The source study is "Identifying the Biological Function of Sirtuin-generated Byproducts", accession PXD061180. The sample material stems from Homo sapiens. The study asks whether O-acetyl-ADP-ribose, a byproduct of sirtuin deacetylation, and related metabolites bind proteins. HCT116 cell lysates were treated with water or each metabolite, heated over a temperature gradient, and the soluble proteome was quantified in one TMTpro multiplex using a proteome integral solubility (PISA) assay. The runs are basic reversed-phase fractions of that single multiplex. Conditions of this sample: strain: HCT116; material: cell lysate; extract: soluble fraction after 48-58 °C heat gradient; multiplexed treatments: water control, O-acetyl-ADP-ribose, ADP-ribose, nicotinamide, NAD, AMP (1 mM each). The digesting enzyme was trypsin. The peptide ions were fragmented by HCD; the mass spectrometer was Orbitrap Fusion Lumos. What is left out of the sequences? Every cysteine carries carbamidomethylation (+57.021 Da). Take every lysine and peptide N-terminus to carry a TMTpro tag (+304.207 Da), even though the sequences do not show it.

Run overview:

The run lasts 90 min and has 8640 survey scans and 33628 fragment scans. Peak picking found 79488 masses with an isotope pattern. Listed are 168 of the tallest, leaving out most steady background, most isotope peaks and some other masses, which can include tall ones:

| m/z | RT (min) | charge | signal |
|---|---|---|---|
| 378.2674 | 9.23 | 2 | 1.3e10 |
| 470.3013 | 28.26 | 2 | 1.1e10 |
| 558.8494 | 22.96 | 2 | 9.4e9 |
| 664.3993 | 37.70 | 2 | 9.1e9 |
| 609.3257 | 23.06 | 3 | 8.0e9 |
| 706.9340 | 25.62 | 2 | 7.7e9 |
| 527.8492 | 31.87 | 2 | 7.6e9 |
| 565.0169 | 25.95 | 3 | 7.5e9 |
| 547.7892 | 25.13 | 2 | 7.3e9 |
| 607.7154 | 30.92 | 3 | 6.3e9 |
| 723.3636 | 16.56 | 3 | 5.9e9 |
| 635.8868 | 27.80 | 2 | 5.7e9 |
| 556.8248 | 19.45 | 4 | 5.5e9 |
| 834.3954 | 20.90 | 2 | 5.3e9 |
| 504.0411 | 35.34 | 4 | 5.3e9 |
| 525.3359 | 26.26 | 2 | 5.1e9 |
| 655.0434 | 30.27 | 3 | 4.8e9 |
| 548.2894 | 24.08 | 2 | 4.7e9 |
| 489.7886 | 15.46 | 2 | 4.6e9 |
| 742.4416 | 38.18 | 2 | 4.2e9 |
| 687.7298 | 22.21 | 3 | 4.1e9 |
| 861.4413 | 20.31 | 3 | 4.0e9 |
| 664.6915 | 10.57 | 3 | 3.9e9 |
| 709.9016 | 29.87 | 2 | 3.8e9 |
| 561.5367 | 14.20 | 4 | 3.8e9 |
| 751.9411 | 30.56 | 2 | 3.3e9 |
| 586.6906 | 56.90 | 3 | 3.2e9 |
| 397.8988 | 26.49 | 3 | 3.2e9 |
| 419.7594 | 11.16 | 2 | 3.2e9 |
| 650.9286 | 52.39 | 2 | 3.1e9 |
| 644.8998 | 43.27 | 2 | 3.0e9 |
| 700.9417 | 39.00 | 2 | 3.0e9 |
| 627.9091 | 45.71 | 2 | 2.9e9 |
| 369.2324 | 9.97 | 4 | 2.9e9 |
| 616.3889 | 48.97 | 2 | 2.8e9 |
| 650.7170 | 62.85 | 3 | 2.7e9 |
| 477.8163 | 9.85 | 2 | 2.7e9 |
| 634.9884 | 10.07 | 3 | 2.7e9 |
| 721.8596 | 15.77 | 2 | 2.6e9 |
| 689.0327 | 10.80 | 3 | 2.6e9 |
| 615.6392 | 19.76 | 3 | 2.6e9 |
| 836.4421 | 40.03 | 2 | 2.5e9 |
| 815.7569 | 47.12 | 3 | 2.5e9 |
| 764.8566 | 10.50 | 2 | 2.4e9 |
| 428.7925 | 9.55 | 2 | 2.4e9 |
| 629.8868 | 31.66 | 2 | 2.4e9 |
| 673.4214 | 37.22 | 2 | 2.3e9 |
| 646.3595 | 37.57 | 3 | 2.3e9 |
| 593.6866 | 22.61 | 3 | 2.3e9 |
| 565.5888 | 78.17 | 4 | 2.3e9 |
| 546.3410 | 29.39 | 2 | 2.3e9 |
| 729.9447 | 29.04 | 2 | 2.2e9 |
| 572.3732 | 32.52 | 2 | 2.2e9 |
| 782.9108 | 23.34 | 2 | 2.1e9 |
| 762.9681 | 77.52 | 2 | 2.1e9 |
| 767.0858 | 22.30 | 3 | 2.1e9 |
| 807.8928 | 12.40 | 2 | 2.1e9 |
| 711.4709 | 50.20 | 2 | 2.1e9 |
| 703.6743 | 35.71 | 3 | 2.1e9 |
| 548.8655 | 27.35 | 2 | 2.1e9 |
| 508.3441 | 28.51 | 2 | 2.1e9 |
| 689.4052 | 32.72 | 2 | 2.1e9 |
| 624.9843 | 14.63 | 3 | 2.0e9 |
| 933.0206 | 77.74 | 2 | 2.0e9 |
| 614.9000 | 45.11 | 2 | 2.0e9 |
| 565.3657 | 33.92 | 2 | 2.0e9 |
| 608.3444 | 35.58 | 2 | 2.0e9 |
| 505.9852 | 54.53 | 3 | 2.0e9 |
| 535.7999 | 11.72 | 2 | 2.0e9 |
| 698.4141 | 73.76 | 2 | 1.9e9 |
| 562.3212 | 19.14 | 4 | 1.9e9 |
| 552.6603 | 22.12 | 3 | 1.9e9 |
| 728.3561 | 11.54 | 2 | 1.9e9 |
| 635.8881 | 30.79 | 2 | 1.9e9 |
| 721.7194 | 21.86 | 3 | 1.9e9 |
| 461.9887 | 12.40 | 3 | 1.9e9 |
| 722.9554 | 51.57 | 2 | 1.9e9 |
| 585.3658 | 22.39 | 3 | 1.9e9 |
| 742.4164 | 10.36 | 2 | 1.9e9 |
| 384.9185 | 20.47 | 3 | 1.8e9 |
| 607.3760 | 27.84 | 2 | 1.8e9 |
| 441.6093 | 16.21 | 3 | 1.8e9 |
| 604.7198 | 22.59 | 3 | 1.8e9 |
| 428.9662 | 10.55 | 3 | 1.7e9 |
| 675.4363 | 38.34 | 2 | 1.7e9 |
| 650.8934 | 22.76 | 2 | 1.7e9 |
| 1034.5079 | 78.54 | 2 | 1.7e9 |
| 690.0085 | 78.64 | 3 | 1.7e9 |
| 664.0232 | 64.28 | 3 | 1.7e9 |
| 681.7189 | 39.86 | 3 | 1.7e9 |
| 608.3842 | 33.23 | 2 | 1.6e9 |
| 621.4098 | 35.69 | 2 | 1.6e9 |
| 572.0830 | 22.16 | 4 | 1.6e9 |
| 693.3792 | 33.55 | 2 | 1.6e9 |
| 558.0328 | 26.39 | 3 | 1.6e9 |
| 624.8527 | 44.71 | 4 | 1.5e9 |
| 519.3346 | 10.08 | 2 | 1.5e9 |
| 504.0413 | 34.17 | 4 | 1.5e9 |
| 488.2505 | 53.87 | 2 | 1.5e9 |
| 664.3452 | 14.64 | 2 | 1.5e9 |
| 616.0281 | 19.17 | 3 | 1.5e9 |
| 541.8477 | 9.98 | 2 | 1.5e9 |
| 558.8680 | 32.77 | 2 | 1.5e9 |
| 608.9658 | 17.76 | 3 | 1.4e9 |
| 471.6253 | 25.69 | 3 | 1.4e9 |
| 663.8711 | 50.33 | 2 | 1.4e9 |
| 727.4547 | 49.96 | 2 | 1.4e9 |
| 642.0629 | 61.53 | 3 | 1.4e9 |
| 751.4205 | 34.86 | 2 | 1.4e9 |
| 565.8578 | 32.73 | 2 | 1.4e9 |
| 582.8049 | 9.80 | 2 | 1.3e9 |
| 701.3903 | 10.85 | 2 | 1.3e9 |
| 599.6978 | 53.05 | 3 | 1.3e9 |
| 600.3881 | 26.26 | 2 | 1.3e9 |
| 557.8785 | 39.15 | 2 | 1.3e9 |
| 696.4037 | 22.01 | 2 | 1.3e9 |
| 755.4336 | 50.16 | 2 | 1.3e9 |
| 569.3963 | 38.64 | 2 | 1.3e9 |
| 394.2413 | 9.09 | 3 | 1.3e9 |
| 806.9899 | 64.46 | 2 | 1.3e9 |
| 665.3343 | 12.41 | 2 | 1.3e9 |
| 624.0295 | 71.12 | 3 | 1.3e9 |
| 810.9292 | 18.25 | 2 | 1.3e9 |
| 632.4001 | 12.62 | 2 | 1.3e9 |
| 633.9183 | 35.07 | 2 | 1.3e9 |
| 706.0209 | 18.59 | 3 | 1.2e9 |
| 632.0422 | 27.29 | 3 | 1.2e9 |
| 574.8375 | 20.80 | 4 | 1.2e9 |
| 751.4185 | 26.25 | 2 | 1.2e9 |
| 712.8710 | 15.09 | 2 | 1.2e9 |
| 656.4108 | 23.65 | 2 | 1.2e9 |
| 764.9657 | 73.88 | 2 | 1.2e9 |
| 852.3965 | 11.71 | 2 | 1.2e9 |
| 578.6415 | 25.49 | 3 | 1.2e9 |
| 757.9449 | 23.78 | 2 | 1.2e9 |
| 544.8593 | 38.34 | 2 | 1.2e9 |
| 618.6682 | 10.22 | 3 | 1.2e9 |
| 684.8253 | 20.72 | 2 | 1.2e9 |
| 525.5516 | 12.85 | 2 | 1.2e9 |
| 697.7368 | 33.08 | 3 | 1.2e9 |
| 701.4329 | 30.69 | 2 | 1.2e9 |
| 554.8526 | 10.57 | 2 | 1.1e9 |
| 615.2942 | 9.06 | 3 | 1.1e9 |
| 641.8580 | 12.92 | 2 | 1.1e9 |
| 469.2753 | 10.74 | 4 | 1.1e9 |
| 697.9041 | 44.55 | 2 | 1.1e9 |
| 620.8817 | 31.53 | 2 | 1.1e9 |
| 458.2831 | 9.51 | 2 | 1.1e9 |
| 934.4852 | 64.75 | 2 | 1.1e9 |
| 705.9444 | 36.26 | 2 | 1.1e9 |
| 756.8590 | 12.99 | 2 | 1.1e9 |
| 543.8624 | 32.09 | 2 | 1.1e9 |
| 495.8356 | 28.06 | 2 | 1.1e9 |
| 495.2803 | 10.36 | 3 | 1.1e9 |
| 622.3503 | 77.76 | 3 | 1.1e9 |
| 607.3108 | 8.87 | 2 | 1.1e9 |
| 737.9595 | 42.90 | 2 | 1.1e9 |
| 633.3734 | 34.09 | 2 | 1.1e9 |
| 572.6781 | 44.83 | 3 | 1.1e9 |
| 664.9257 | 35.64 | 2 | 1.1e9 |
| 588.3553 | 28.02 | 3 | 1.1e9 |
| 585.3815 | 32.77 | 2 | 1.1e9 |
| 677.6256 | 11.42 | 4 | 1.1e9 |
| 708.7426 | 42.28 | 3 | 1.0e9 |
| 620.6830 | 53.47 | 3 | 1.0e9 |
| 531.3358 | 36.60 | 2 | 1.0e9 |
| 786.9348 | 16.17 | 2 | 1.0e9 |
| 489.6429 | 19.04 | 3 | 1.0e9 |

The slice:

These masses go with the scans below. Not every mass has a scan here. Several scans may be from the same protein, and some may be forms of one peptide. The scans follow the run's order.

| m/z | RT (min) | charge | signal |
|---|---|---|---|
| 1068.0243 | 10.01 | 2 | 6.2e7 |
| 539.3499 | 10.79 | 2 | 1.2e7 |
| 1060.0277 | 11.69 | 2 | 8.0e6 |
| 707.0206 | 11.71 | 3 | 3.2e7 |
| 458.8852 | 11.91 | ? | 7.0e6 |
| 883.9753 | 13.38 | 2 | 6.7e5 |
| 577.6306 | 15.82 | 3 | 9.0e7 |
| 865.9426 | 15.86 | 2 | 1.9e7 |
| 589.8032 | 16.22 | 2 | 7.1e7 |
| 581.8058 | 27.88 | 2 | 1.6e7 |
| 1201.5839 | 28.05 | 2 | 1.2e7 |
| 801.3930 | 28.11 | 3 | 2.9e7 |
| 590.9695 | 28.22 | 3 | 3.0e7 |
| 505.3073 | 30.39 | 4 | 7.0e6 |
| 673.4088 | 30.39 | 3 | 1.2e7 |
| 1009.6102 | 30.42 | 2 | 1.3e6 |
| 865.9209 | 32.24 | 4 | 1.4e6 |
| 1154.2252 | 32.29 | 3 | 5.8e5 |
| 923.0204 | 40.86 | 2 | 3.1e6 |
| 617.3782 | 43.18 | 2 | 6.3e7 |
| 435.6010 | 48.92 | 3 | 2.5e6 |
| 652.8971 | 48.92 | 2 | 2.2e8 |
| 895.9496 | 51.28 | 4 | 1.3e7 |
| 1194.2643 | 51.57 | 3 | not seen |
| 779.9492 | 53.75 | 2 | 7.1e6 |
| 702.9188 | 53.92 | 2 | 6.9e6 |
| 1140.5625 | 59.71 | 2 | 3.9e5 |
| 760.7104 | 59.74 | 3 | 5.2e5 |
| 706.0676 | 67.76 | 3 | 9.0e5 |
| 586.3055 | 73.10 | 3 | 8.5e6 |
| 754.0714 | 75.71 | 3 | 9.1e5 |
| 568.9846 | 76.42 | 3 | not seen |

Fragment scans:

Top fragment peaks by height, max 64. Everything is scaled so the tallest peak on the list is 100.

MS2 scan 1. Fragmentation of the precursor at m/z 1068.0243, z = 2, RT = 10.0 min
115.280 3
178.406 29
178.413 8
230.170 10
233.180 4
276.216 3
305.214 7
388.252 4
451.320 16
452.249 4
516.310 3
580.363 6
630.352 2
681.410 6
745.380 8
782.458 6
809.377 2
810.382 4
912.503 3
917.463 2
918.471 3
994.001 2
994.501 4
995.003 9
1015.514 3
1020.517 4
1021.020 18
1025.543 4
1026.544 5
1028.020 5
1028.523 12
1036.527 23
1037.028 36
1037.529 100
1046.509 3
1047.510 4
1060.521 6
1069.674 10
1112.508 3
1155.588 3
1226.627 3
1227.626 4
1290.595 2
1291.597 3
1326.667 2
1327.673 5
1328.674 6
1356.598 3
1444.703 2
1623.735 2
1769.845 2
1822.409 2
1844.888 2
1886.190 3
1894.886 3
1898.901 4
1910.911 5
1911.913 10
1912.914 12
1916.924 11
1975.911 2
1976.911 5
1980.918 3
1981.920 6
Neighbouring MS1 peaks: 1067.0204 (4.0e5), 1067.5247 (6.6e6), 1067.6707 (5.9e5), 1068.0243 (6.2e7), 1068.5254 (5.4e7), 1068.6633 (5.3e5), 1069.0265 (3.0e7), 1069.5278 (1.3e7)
Call: M[Oxidation]QNDTAENETTEK (high)
From: Caldesmon (CALD1, Q05682)
Labelled peaks: y1 451.320, y2 580.363, y3 681.410, y4 782.458, y6 1025.543, y9 1326.667, b1 452.249, b4 809.377, b2-CH4SO 516.310, b3-CH4SO 630.352, b4-CH4SO 745.380, b6-CH4SO 917.463, b7-CH4SO 1046.509, whole tag 305.214, b6-CH4SO isotope 918.471, y6 isotope 1026.544

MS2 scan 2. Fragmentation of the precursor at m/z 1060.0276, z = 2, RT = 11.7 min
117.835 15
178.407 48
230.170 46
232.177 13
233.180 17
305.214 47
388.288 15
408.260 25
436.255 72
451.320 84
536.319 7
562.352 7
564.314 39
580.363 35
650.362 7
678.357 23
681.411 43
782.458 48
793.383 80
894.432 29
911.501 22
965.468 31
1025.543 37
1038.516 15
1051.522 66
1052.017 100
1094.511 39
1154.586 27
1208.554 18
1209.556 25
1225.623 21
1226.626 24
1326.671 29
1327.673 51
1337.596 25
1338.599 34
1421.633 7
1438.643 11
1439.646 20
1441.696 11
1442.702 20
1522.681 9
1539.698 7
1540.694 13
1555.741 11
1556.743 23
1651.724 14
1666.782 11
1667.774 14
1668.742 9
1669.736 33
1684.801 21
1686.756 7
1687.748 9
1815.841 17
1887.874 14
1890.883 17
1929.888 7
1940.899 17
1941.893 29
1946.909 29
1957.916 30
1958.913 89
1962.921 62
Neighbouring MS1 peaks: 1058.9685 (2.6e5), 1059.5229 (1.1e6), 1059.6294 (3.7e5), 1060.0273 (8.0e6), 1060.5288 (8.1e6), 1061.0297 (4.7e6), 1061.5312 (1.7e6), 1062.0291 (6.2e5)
Relative to scan 1, the neutral mass is about 15.99 Da lighter. Recurring here: that scan's y1, y2, y3, y4, y6 and y9. Shifted by that mass: that scan's b1 to 436.255, b4 to 793.383.
Call: MQNDTAENETTEK (very high)
From: Caldesmon (CALD1, Q05682)
Labelled peaks: y1 451.320, y2 580.363, y3 681.411, y4 782.458, y5 911.501, y6 1025.543, y7 1154.586, y8 1225.623, y9 1326.671, y10 1441.696, y11 1555.741, b1 436.255, b2 564.314, b3 678.357, b4 793.383, b5 894.432, b6 965.468, b7 1094.511, b8 1208.554, b9 1337.596, b10 1438.643, b11 1539.698, b12 1668.742, y2-H2O 562.352, y12-NH3 1666.782, a1 408.260, a2 536.319, a3 650.362, prec-NH3++ 1051.522, whole tag 305.214, prec-NH3++ isotope 1052.017, b8 isotope 1209.556, y8 isotope 1226.626, b9 isotope 1338.599, b11 isotope 1540.694, y12-NH3 isotope 1667.774

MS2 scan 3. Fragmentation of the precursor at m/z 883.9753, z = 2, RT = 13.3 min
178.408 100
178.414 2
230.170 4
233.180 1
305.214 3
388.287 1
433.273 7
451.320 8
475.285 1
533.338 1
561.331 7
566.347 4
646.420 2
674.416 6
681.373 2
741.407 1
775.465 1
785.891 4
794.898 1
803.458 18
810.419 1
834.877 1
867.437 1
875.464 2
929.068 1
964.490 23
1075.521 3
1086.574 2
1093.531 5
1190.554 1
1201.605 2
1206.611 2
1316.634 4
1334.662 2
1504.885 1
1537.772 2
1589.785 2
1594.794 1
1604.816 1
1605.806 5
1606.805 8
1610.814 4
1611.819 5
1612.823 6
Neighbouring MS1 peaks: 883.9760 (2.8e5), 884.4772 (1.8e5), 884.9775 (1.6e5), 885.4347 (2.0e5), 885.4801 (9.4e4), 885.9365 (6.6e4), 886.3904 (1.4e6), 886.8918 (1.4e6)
Call: QQIEPGEDDK (very high)
From: EEF1A lysine methyltransferase 1 (EEF1AKMT1, Q8WVE0)
Labelled peaks: y1 451.320, y2 566.347, y3 681.373, y4 810.419, y5 867.437, y6 964.490, y7 1093.531, y8 1206.611, b1 433.273, b2 561.331, b3 674.416, b4 803.458, b7 1086.574, b8 1201.605, b9 1316.634, y7-H2O 1075.521, a2 533.338, a3 646.420, a4 775.465, prec-NH3++ 875.464, whole tag 305.214

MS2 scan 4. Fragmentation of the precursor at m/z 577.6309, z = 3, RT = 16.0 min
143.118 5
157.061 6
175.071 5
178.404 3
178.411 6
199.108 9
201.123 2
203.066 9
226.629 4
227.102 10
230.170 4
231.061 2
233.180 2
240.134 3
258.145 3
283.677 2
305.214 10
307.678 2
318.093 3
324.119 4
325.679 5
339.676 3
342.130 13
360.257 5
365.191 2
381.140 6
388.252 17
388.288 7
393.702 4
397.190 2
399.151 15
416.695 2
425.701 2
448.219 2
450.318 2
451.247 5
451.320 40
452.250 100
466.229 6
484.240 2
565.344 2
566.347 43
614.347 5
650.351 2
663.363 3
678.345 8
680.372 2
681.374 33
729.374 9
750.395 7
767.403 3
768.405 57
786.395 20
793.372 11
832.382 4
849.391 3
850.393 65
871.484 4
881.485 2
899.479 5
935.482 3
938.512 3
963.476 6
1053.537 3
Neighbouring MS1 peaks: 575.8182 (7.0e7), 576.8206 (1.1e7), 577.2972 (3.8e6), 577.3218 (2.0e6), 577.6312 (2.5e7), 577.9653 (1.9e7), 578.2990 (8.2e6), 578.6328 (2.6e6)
Call: M[Oxidation]PEDGLSDDK (very high)
From: Caldesmon (CALD1, Q05682)
Labelled peaks: y1 451.320, y2 566.347, y2++ 283.677, y3 681.374, y4 768.405, y5 881.485, y6 938.512, y7 1053.537, b1 452.250, b3 678.345, b4 793.372, b5 850.393, b6 963.476, y3-H2O 663.363, y4-H2O 750.395, b3-CH4SO 614.347, b4-CH4SO 729.374, b5-CH4SO 786.395, b5-H2O 832.382, b6-CH4SO 899.479, a3 650.351, a6 935.482, internal-SD-CO 175.071, internal-PE-CO 199.108, internal-LS 201.123, internal-SD 203.066, internal-PE 227.102, internal-DD 231.061, internal-GLS-H2O 240.134, internal-GLS 258.145, internal-SDD 318.093, internal-PED-H2O 324.119, internal-PED 342.130, internal-PEDG 399.151, whole tag 305.214

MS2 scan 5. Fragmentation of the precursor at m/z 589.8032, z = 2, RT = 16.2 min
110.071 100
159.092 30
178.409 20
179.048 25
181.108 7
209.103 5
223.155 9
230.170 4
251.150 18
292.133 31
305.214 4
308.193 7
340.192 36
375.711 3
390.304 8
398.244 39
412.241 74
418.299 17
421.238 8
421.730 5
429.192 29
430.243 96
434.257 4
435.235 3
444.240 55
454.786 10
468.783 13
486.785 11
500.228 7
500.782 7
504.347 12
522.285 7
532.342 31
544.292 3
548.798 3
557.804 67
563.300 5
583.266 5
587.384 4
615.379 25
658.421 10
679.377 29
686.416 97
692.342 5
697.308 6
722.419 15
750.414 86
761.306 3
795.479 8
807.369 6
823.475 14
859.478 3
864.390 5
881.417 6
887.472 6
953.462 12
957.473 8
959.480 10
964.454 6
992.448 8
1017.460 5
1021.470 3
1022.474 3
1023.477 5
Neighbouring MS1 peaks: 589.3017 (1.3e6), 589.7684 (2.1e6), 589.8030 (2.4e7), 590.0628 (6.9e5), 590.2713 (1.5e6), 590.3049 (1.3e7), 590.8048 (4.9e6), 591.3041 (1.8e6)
Call: INM[Oxidation]AHLC (very high)
From: Glycogen phosphorylase, liver form (PYGL, P06737) (or a close relative)
Labelled peaks: y1 179.048, y2 292.133, y3 429.192, y4 500.228, y6 761.306, b1 418.299, b2 532.342, b3 679.377, b4 750.414, b5 887.472, b5++ 444.240, b6++ 500.782, y5-CH4SO 583.266, y6-CH4SO 697.308, b3-CH4SO 615.379, b4-CH4SO 686.416, b5-CH4SO 823.475, b5-H2O++ 435.235, a1 390.304, a2 504.347, a4 722.419, a5 859.478, prec-CH4SO++ 557.804, imm. H 110.071, whole tag 305.214

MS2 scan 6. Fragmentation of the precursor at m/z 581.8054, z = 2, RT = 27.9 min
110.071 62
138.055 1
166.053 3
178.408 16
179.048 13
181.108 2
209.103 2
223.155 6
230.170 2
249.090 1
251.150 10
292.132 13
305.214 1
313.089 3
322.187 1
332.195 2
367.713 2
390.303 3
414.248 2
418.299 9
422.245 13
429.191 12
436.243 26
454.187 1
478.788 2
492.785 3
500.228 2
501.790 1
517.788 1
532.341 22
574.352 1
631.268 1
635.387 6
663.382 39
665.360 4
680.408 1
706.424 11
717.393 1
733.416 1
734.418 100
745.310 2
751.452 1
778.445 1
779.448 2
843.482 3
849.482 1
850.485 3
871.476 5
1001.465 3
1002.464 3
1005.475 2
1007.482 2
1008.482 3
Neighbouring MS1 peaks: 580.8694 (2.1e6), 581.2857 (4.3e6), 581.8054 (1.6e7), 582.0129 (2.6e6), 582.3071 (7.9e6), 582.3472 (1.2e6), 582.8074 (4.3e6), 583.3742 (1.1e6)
Relative to scan 5, this peptide measures about 16.00 Da lighter. Shared peaks include scan 5's b1, b2, y1, y2, y3 and y4. Moved by the same mass, divided by the ion's charge: that scan's b3 to 663.382, b4 to 734.418, b5 to 871.476, b5++ to 436.243, b6++ to 492.785.
Call: INMAHLC (very high)
From: Glycogen phosphorylase, liver form (PYGL, P06737) (or a close relative)
Labelled peaks: y1 179.048, y2 292.132, y3 429.191, y4 500.228, y5 631.268, y6 745.310, b1 418.299, b2 532.341, b3 663.382, b4 734.418, b5 871.476, b5++ 436.243, b6++ 492.785, b4-NH3 717.393, a1 390.303, a3 635.387, a4 706.424, a5 843.482, internal-AH-CO 181.108, internal-AH 209.103, internal-HL-CO 223.155, internal-HL 251.150, internal-AHL 322.187, internal-NMAH 454.187, imm. H 110.071, whole tag 305.214

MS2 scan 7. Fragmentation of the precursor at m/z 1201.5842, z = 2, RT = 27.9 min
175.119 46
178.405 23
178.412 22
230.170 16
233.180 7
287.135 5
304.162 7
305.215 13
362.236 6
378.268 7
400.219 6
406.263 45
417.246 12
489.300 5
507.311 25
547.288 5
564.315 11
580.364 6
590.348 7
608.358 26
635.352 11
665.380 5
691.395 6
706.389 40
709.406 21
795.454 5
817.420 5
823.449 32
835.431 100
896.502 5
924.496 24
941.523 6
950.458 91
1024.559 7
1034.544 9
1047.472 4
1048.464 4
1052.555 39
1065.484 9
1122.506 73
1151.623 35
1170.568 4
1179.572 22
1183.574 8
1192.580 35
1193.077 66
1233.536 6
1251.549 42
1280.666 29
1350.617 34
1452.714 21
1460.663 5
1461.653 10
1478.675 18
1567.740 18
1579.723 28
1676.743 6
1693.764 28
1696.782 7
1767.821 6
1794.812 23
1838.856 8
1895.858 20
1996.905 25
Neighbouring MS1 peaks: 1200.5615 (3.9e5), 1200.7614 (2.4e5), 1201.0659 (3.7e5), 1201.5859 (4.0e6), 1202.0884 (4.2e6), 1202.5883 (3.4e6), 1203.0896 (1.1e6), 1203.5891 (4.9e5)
Call: TTTTNTQVEGDDEAAFLER (very high)
From: Caldesmon (CALD1, Q05682)
Labelled peaks: y1 175.119, y2 304.162, y3 417.246, y4 564.315, y5 635.352, y6 706.389, y7 835.431, y8 950.458, y9 1065.484, y10 1122.506, y11 1251.549, y12 1350.617, y13 1478.675, y14 1579.723, y15 1693.764, y16 1794.812, y17 1895.858, y18 1996.905, b1 406.263, b2 507.311, b3 608.358, b4 709.406, b5 823.449, b6 924.496, b7 1052.555, b8 1151.623, b9 1280.666, b11 1452.714, b12 1567.740, b13 1696.782, b14 1767.821, b15 1838.856, y2-NH3 287.135, y3-NH3 400.219, y4-NH3 547.288, y7-H2O 817.420, y9-H2O 1047.472, y9-NH3 1048.464, y11-H2O 1233.536, y13-H2O 1460.663, y13-NH3 1461.653, y15-NH3 1676.743, b2-H2O 489.300, b3-H2O 590.348, b4-H2O 691.395, b7-H2O 1034.544, a1 378.268, a3 580.364, a5 795.454, a6 896.502, a7 1024.559, prec-H2O++ 1192.580, prec-NH3++ 1193.077, whole tag 305.215

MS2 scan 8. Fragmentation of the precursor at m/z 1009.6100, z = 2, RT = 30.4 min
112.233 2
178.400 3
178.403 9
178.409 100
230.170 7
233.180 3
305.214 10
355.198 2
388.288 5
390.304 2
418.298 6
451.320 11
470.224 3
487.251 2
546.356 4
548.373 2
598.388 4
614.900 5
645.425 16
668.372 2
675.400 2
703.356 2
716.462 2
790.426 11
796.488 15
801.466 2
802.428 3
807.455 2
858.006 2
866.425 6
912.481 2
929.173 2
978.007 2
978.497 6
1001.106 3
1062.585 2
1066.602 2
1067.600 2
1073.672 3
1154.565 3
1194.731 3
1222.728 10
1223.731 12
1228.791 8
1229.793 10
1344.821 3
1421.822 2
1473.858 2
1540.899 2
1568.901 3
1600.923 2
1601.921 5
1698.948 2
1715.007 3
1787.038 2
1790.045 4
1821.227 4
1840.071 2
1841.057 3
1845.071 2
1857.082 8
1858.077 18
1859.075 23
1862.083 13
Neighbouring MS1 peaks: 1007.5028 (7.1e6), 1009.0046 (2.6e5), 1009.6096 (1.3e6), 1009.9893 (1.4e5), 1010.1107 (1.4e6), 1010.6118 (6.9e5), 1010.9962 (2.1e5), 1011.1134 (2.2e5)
Call: LQEDKPTFK (very high)
From: Caldesmon (CALD1, Q05682)
Labelled peaks: y1 451.320, y2 598.388, y4 796.488, y5 1228.791, y5++ 614.900, y8 1600.923, b1 418.298, b2 546.356, b3 675.400, b4 790.426, b5 1222.728, a1 390.304, a5 1194.731, whole tag 305.214, b5 isotope 1223.731, y5 isotope 1229.793

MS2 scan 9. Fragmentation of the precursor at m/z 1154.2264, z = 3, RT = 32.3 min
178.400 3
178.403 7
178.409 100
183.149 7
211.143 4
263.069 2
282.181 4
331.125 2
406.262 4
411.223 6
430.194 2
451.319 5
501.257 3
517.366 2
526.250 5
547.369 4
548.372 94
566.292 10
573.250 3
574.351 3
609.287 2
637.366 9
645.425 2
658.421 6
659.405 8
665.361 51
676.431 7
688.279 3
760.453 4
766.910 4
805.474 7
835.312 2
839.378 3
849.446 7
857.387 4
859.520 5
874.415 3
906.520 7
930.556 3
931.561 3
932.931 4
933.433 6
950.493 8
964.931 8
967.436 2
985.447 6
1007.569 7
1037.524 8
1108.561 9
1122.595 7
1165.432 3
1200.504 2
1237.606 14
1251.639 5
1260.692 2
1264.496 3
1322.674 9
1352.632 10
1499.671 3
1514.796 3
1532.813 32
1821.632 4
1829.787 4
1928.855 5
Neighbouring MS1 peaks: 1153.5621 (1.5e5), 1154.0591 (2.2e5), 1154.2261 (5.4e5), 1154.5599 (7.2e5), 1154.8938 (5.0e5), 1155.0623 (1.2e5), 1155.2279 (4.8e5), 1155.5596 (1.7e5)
Call: TCVPSTSAEDM[Oxidation]SENVPIAEDTTEQPK (very high)
From: Rab proteins geranylgeranyltransferase component A 1 (CHM, P24386)
Labelled peaks: y1 451.319, y2 548.372, y3 676.431, y4 805.474, y5 906.520, y6 1007.569, y7 1122.595, y8 1251.639, y9 1322.674, y11 1532.813, y11++ 766.910, b1 406.262, b2 566.292, b3 665.361, b5 849.446, b6 950.493, b7 1037.524, b8 1108.561, b9 1237.606, b10 1352.632, b11 1499.671, b14 1829.787, b15 1928.855, y3-H2O 658.421, y3-NH3 659.405, y11-H2O 1514.796, a3 637.366, internal-PI-CO 183.149, internal-PI 211.143, internal-DM[Oxidation] 263.069, internal-PIA 282.181, internal-SEN 331.125, internal-PIAE 411.223, internal-SENV 430.194, internal-PIAED 526.250, internal-PSTSAE 573.250

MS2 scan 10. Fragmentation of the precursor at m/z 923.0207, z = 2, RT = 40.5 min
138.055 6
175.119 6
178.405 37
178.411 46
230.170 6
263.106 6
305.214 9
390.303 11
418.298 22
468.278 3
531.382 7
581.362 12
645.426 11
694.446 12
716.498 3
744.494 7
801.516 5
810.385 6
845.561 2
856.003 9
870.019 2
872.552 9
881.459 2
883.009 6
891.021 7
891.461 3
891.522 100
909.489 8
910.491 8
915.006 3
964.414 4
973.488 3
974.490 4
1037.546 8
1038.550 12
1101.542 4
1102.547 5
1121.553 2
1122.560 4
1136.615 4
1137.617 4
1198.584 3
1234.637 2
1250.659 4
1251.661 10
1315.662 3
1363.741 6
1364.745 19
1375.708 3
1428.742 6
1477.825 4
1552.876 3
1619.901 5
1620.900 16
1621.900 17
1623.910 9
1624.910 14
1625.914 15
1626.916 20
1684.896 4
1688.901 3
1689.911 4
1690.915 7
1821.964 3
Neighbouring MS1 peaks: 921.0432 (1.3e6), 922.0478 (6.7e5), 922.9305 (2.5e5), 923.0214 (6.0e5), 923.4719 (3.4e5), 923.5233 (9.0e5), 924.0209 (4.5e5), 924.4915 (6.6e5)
Call: ILNVGAPAAGM[Oxidation]NAAVR (moderate)
From: ATP-dependent 6-phosphofructokinase, liver type (PFKL, P17858), if the peptide is right
Labelled peaks: y1 175.119, y10 973.488, y12 1101.542, b1 418.298, b2 531.382, b3 645.426, b4 744.494, b5 801.516, b6 872.552, y10-CH4SO 909.489, y12-CH4SO 1037.546, y13-CH4SO 1136.615, y14-CH4SO 1250.659, y15-CH4SO 1363.741, a1 390.303, a4 716.498, prec-CH4SO++ 891.021, whole tag 305.214, y10-CH4SO isotope 910.491, y12 isotope 1102.547, y13-CH4SO isotope 1137.617

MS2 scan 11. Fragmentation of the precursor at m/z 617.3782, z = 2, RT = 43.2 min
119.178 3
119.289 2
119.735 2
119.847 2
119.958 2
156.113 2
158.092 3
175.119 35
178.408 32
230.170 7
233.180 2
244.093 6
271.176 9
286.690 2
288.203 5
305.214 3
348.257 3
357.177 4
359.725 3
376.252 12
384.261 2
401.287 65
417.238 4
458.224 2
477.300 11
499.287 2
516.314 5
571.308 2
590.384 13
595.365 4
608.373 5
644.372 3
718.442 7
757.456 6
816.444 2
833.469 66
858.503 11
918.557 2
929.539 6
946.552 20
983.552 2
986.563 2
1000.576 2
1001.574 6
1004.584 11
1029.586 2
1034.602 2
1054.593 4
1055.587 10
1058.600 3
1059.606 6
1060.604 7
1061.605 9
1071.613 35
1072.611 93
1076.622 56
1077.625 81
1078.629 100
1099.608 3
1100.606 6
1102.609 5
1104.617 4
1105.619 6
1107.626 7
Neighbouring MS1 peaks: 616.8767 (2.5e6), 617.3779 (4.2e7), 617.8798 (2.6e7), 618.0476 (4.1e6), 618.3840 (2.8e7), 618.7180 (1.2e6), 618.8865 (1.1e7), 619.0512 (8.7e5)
Call: ATLQDIIR (very high)
From: Glycogen phosphorylase, liver form (PYGL, P06737) (or a close relative)
Labelled peaks: y1 175.119, y2 288.203, y3 401.287, y4 516.314, y5 644.372, y6 757.456, y7 858.503, b1 376.252, b2 477.300, b3 590.384, b4 718.442, b5 833.469, b6 946.552, y1-NH3 158.092, y2-NH3 271.176, y3-NH3 384.261, y4-NH3 499.287, b5-NH3 816.444, a1 348.257, a6 918.557, prec-H2O++ 608.373, internal-LQD 357.177, internal-TLQD 458.224, whole tag 305.214

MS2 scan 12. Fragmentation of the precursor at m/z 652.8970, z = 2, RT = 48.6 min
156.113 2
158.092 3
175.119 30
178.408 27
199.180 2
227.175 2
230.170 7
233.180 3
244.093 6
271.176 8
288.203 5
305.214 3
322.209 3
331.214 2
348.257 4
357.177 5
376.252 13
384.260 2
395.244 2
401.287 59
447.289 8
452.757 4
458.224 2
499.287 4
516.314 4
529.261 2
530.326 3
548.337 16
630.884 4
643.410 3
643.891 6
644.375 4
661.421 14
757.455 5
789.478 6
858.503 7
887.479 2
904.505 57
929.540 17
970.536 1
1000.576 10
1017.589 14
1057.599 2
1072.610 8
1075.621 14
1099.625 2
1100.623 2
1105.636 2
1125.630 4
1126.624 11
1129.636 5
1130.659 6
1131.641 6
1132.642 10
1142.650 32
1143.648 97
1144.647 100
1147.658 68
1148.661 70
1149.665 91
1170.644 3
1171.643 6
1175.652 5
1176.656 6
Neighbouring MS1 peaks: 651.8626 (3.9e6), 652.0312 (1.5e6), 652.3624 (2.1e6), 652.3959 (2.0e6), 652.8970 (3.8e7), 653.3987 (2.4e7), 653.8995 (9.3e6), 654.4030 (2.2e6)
Relative to scan 11, the neutral mass is about 71.04 Da heavier. Shared peaks include that scan's b1, y1, y2, y3, y4, y5, y6 and y7. Moved by the same mass: scan 11's b2 to 548.337 (b3 here), b3 to 661.421 (b4 here), b4 to 789.478 (b5 here), b5 to 904.505 (b6 here), b6 to 1017.589 (b7 here).
Call: AATLQDIIR (very high)
From: Glycogen phosphorylase, liver form (PYGL, P06737) (or a close relative)
Labelled peaks: y1 175.119, y2 288.203, y3 401.287, y4 516.314, y5 644.375, y6 757.455, y7 858.503, y8 929.540, b1 376.252, b2 447.289, b3 548.337, b4 661.421, b5 789.478, b6 904.505, b7 1017.589, y1-NH3 158.092, y2-NH3 271.176, y3-NH3 384.260, y4-NH3 499.287, b3-H2O 530.326, b4-H2O 643.410, b6-NH3 887.479, a1 348.257, prec-H2O++ 643.891, internal-LQD 357.177, internal-TLQD 458.224, whole tag 305.214

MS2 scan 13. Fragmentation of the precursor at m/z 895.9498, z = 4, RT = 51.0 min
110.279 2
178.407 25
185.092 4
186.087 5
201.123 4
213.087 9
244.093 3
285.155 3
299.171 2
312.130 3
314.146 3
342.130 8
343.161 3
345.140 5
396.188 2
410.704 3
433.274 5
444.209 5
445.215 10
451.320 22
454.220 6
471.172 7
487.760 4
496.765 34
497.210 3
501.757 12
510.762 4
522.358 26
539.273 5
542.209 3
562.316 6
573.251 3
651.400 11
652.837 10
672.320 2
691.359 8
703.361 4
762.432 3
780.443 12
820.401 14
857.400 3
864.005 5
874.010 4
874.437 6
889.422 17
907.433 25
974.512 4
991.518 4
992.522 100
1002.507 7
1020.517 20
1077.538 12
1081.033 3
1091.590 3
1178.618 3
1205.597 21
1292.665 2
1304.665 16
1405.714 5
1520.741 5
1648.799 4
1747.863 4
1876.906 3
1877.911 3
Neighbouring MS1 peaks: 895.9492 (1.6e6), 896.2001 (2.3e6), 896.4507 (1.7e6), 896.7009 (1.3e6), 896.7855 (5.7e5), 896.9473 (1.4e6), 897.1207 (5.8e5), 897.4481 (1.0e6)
Call: QEEESLGQVTDQVEVNAQNSVPDEEAK (very high)
From: Caldesmon (CALD1, Q05682)
Labelled peaks: y1 451.320, y2 522.358, y3 651.400, y4 780.443, y6 992.522, y6++ 496.765, y7 1091.590, y8 1178.618, y9 1292.665, b1 433.274, b2 562.316, b3 691.359, b4 820.401, b5 907.433, b6 1020.517, b7 1077.538, b8 1205.597, b9 1304.665, b10 1405.714, b11 1520.741, b12 1648.799, b13 1747.863, b14 1876.906, y4-H2O 762.432, y6-H2O 974.512, y6-H2O++ 487.760, b5-H2O 889.422, b6-H2O 1002.507, internal-PD-CO 185.092, internal-GQ 186.087, internal-SL 201.123, internal-PD 213.087, internal-DQ 244.093, internal-GQV 285.155, internal-LGQ 299.171, internal-NAQ 314.146, internal-PDE 342.130, internal-DQV 343.161, internal-TDQ 345.140, internal-QVTD 444.209, internal-PDEE 471.172, internal-PDEEA 542.209, b14 isotope 1877.911

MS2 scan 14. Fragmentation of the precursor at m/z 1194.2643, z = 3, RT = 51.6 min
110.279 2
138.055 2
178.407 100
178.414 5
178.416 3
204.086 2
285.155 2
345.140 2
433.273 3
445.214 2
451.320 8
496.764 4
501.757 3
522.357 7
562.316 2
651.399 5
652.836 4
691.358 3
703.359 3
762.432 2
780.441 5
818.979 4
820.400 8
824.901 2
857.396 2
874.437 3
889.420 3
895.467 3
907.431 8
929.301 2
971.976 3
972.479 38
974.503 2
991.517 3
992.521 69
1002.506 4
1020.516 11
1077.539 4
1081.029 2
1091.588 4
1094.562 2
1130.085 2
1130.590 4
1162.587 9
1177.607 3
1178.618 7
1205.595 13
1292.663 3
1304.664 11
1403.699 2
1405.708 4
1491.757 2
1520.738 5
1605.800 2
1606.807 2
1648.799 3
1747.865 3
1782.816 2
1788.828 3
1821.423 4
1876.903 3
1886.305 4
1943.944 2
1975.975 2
Same neutral mass as scan 13, in a different charge state. Recurring here: that scan's y2, y3, y4, y6, y6++, y7, y8 and y9.
Call: QEEESLGQVTDQVEVNAQNSVPDEEAK (very high)
From: Caldesmon (CALD1, Q05682)
Labelled peaks: y1 451.320, y2 522.357, y3 651.399, y4 780.441, y5 895.467, y6 992.521, y6++ 496.764, y7 1091.588, y8 1178.618, y9 1292.663, y11 1491.757, y12 1605.800, b1 433.273, b2 562.316, b3 691.358, b4 820.400, b5 907.431, b6 1020.516, b7 1077.539, b8 1205.595, b9 1304.664, b10 1405.708, b11 1520.738, b12 1648.799, b13 1747.865, b14 1876.903, b15 1975.975, y4-H2O 762.432, y6-H2O 974.503, y10-NH3 1403.699, b5-H2O 889.420, b6-H2O 1002.506, a8 1177.607, internal-GQV 285.155, internal-TDQ 345.140, y12 isotope 1606.807

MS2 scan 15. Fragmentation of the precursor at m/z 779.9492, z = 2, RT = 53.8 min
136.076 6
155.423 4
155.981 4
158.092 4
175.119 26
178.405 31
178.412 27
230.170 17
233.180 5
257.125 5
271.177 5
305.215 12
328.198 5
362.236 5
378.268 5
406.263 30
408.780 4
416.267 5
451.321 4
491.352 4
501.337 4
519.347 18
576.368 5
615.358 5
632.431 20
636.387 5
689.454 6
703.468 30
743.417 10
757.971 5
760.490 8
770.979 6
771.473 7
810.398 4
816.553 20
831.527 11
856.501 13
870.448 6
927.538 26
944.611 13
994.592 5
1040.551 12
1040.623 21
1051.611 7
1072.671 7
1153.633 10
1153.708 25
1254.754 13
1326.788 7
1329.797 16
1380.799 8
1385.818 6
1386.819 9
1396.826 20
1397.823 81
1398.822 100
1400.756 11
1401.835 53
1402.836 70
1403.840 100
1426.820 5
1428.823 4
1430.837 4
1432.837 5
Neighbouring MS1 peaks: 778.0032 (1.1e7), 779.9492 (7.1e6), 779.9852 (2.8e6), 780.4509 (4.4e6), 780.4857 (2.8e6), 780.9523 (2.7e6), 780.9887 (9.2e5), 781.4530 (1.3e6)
Call: TLGLAAYGYGIR (very high)
From: Glycogen phosphorylase, liver form (PYGL, P06737) (or a close relative)
Labelled peaks: y1 175.119, y8 870.448, y10 1040.551, y11 1153.633, b1 406.263, b2 519.347, b3 576.368, b4 689.454, b5 760.490, b6 831.527, b7 994.592, b8 1051.611, y1-NH3 158.092, y2-NH3 271.177, y3-NH3 328.198, b2-H2O 501.337, a1 378.268, a2 491.352, imm. Y 136.076, whole tag 305.215

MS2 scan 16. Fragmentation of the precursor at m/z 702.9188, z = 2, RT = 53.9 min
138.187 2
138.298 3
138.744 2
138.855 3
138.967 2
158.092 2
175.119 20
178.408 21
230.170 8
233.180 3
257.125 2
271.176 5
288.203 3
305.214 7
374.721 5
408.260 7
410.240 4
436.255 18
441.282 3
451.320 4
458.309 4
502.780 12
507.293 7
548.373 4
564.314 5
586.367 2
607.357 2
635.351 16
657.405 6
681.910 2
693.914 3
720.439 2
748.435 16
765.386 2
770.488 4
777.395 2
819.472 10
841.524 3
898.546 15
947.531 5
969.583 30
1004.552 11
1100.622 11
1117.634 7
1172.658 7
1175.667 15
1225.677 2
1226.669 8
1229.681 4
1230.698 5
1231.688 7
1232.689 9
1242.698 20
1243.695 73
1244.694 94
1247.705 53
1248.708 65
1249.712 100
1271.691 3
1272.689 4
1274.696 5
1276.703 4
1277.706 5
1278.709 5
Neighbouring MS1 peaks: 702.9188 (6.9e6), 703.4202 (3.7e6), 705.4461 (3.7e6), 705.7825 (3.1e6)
Call: MAGAIAQGLIR (very high)
From: Pyrroline-5-carboxylate reductase 3 (PYCR3, Q53H96)
Labelled peaks: y1 175.119, y2 288.203, y4 458.309, y5 586.367, y6 657.405, y7 770.488, y8 841.524, y9 898.546, y10 969.583, b1 436.255, b2 507.293, b3 564.314, b4 635.351, b5 748.435, b6 819.472, b7 947.531, b8 1004.552, b9 1117.634, y1-NH3 158.092, y2-NH3 271.176, y4-NH3 441.282, a1 408.260, a4 607.357, a5 720.439, prec-H2O++ 693.914, internal-AQG 257.125, whole tag 305.214

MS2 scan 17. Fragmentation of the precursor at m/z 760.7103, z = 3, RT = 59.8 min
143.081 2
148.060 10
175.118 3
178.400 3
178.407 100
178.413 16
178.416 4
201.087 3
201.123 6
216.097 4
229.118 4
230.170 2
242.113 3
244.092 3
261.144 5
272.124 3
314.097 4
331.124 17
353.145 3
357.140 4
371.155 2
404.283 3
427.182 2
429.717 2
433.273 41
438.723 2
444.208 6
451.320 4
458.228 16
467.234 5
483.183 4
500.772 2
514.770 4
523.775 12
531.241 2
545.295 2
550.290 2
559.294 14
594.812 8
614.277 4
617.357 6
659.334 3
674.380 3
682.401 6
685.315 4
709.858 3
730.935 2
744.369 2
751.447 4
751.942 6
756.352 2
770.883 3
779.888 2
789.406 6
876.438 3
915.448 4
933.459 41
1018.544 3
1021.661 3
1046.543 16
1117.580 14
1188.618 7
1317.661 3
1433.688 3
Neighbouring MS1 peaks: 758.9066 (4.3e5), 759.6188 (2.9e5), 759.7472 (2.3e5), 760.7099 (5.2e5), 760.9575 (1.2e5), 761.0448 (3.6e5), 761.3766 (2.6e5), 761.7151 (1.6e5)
Call: QPSGDSGLAAETSAISQDLE (very high)
From: B-cell CLL/lymphoma 7 protein family member A (BCL7A, Q4VC05)
Labelled peaks: y1 148.060, y2 261.144, b1 433.273, b3 617.357, b4 674.380, b5 789.406, b6 876.438, b7 933.459, b8 1046.543, b9 1117.580, b10 1188.618, b11 1317.661, b7-H2O 915.448, a8 1018.544, internal-PSG 242.113, internal-AAE 272.124, internal-SQD 331.124, internal-PSGD 357.140, internal-ISQD 444.208

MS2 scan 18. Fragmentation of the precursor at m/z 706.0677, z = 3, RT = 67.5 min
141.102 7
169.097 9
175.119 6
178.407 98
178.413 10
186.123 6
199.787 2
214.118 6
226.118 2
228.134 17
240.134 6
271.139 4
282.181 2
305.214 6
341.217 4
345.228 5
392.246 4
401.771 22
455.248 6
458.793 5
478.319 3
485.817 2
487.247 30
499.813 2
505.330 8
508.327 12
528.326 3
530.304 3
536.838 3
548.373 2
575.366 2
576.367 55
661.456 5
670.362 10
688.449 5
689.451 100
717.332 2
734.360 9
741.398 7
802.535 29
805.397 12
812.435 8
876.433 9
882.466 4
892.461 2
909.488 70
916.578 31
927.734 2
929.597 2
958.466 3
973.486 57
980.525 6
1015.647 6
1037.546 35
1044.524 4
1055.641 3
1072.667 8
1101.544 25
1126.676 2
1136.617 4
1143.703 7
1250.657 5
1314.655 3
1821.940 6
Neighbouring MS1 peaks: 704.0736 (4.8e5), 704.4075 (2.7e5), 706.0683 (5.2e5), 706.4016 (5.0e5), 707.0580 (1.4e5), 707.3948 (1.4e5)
Call: SLAILNVGAPAAGM[Oxidation]NAAVR (very high)
From: ATP-dependent 6-phosphofructokinase, liver type (PFKL, P17858)
Labelled peaks: y1 175.119, y5 530.304, y7 734.360, y8 805.397, y9 876.433, y10 973.486, y10++ 487.247, y11 1044.524, y12 1101.544, y14 1314.655, b1 392.246, b2 505.330, b3 576.367, b4 689.451, b5 802.535, b6 916.578, b7 1015.647, b8 1072.667, b9 1143.703, y7-CH4SO 670.362, y7-NH3 717.332, y8-CH4SO 741.398, y9-CH4SO 812.435, y10-CH4SO 909.488, y10-CH4SO++ 455.248, y11-CH4SO 980.525, y12-CH4SO 1037.546, y13-CH4SO 1136.617, y14-CH4SO 1250.657, b8-NH3 1055.641, b9-NH3 1126.676, a3 548.373, a4 661.456, internal-AP-CO 141.102, internal-AP 169.097, internal-NV-CO 186.123, internal-NV 214.118, internal-GAP 226.118, internal-LN 228.134, internal-APA 240.134, internal-NVG 271.139, internal-ILN 341.217, whole tag 305.214

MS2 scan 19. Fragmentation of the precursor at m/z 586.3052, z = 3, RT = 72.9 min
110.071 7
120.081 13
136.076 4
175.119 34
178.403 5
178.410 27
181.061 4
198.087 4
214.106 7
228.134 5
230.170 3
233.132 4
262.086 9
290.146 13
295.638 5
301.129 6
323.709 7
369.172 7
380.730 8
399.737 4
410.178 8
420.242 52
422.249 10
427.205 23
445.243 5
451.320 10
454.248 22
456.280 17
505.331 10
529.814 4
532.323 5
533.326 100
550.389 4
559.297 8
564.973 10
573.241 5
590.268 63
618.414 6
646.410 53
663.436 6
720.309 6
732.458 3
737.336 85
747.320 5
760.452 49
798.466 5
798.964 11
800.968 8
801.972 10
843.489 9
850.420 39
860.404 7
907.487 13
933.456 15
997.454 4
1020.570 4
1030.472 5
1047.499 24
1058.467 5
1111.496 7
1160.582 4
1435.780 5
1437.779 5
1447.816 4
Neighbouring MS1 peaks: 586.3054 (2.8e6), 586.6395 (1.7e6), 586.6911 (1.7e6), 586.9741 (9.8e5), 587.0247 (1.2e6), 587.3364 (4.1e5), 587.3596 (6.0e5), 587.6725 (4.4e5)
Call: DIINM[Oxidation]LFYHDR (very high)
From: Glycogen phosphorylase, liver form (PYGL, P06737)
Labelled peaks: y1 175.119, y2 290.146, y3 427.205, y3++ 214.106, y4 590.268, y4++ 295.638, y5 737.336, y5++ 369.172, y6 850.420, y7 997.454, y8 1111.496, b1 420.242, b2 533.326, b3 646.410, b4 760.452, b5 907.487, b6 1020.570, y3-NH3 410.178, y4-NH3 573.241, y5-NH3 720.309, y7-CH4SO 933.456, y8-CH4SO 1047.499, y9-CH4SO 1160.582, b5-CH4SO 843.489, a2 505.331, a3 618.414, a4 732.458, prec-CH4SO+++ 564.973, internal-IN 228.134, internal-NM[Oxidation] 262.086, internal-YH 301.129, imm. H 110.071, imm. F 120.081, imm. Y 136.076

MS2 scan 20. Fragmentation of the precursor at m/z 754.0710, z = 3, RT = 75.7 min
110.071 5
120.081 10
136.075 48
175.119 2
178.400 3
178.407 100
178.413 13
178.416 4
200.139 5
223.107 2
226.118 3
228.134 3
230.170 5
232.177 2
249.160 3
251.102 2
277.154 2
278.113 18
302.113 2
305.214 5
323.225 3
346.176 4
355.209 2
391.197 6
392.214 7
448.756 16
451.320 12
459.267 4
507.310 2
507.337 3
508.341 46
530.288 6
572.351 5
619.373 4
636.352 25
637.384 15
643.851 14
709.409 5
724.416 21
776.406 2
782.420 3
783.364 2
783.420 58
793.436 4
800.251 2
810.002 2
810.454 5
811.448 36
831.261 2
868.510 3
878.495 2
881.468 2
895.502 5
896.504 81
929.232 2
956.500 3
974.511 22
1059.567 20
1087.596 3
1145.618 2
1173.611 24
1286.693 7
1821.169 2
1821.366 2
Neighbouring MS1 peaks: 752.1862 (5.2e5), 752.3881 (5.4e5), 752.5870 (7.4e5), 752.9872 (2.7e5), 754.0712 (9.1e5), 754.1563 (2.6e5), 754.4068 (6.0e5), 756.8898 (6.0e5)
Call: TTEFLYNLYSSEGK (very high)
From: ATP-dependent 6-phosphofructokinase, liver type (PFKL, P17858)
Labelled peaks: y1 451.320, y2 508.341, y3 637.384, y4 724.416, y5 811.448, y6 974.511, y7 1087.596, b2 507.310, b3 636.352, b4 783.420, b5 896.504, b6 1059.567, b7 1173.611, b8 1286.693, y3-H2O 619.373, y5-H2O 793.436, y6-H2O 956.500, b5-H2O 878.495, a5 868.510, a7 1145.618, internal-NL-CO 200.139, internal-YS-CO 223.107, internal-NL 228.134, internal-LY-CO 249.160, internal-YS 251.102, internal-LY 277.154, internal-YN 278.113, internal-LYN 391.197, imm. F 120.081, imm. Y 136.075, whole tag 305.214

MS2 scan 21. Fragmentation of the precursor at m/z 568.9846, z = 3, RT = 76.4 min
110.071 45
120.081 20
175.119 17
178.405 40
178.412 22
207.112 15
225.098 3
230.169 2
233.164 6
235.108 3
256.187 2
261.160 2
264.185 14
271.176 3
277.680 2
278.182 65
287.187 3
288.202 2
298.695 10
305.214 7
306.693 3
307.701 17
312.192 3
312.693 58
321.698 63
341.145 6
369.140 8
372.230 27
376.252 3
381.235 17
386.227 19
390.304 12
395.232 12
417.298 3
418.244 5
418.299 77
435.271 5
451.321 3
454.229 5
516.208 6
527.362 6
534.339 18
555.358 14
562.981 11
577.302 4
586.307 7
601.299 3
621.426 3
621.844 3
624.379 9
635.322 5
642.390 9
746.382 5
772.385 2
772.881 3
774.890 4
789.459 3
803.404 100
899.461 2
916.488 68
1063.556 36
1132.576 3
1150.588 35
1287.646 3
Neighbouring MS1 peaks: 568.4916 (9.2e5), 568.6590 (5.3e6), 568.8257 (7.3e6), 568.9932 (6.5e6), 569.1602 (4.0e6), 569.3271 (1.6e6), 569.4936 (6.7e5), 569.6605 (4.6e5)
Call: LHSFLGD[Dehydrated]DVFLR (low); else LHSFLGDD[Dehydrated]VFLR (low)
From: Glycogen phosphorylase, liver form (PYGL, P06737)
Labelled peaks (first sequence): y1 175.119, y2 288.202, y3 435.271, y4 534.339, y6 746.382, y7 803.404, y8 916.488, y9 1063.556, y10 1150.588, y11 1287.646, b1 418.299, b2 555.358, b2++ 278.182, b3 642.390, b3++ 321.698, b4 789.459, b4++ 395.232, b8++ 586.307, y2-NH3 271.176, y3-NH3 418.244, y8-NH3 899.461, y10-H2O 1132.576, y11-H2O++ 635.322, b3-H2O 624.379, b3-H2O++ 312.693, b4-H2O++ 386.227, b8-H2O++ 577.302, a1 390.304, a2 527.362, prec-H2O+++ 562.981, internal-SF-CO 207.112, internal-HS 225.098, internal-FL-CO 233.164, internal-SF 235.108, internal-FL 261.160, internal-GD[Dehydrated]DV 369.140, imm. H 110.071, imm. F 120.081, whole tag 305.214

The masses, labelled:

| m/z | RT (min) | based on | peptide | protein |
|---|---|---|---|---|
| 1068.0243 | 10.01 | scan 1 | M[Oxidation]QNDTAENETTEK | CALD1 |
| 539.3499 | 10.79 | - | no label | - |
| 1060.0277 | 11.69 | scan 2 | MQNDTAENETTEK | CALD1 |
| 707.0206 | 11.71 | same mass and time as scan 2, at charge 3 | MQNDTAENETTEK | CALD1 |
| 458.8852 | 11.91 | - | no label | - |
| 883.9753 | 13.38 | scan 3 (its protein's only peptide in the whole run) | QQIEPGEDDK | EEF1AKMT1 (rests on one peptide) |
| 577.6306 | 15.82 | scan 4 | M[Oxidation]PEDGLSDDK | CALD1 |
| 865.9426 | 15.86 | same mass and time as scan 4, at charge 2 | M[Oxidation]PEDGLSDDK | CALD1 |
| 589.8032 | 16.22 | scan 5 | INM[Oxidation]AHLC | PYGL (or a close relative) |
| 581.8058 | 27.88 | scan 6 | INMAHLC | PYGL (or a close relative) |
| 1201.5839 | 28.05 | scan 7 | TTTTNTQVEGDDEAAFLER | CALD1 |
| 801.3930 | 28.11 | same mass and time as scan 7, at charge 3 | TTTTNTQVEGDDEAAFLER | CALD1 |
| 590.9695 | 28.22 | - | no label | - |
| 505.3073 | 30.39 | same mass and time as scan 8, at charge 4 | LQEDKPTFK | CALD1 |
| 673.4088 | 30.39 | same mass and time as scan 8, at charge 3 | LQEDKPTFK | CALD1 |
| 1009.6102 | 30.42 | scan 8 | LQEDKPTFK | CALD1 |
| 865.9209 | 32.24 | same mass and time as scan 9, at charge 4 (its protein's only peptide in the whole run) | TCVPSTSAEDM[Oxidation]SENVPIAEDTTEQPK | CHM (rests on one peptide) |
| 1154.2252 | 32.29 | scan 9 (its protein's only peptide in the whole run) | TCVPSTSAEDM[Oxidation]SENVPIAEDTTEQPK | CHM (rests on one peptide) |
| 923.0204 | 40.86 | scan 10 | ILNVGAPAAGM[Oxidation]NAAVR (uncertain) | PFKL, if the peptide is right |
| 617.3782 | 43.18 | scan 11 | ATLQDIIR | PYGL (or a close relative) |
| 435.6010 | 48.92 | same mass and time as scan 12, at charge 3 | AATLQDIIR | PYGL (or a close relative) |
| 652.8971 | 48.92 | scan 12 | AATLQDIIR | PYGL (or a close relative) |
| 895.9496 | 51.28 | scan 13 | QEEESLGQVTDQVEVNAQNSVPDEEAK | CALD1 |
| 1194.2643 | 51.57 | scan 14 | QEEESLGQVTDQVEVNAQNSVPDEEAK | CALD1 |
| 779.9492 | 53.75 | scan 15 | TLGLAAYGYGIR | PYGL (or a close relative) |
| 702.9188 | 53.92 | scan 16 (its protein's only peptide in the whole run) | MAGAIAQGLIR | PYCR3 (rests on one peptide) |
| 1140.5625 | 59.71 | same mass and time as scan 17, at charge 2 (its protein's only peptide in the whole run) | QPSGDSGLAAETSAISQDLE | BCL7A (rests on one peptide) |
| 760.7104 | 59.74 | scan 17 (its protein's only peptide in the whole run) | QPSGDSGLAAETSAISQDLE | BCL7A (rests on one peptide) |
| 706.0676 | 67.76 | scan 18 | SLAILNVGAPAAGM[Oxidation]NAAVR | PFKL |
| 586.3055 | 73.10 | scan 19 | DIINM[Oxidation]LFYHDR | PYGL |
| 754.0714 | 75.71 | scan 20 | TTEFLYNLYSSEGK | PFKL |
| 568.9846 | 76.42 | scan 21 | LHSFLGD[Dehydrated]DVFLR (site uncertain) | PYGL |

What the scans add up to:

- Scans 1, 2, 4, 7, 8, 13 and 14: 5 peptides of Caldesmon (CALD1, Q05682). These scans cover residues 54-99, 137-149, 451-459 and 622-631 of its 793 residues.
- Scans 5, 6, 11, 12, 15, 19 and 21: 6 peptides of Glycogen phosphorylase, liver form (PYGL, P06737). These scans cover residues 150-161, 302-310, 440-446, 522-533 and 761-771 of its 847 residues. 4 of the peptides could also come from a close relative.
- Scans 18 and 20: 2 peptides of ATP-dependent 6-phosphofructokinase, liver type (PFKL, P17858). These scans cover residues 401-419 and 635-648 of its 780 residues. Scan 10 may belong here too.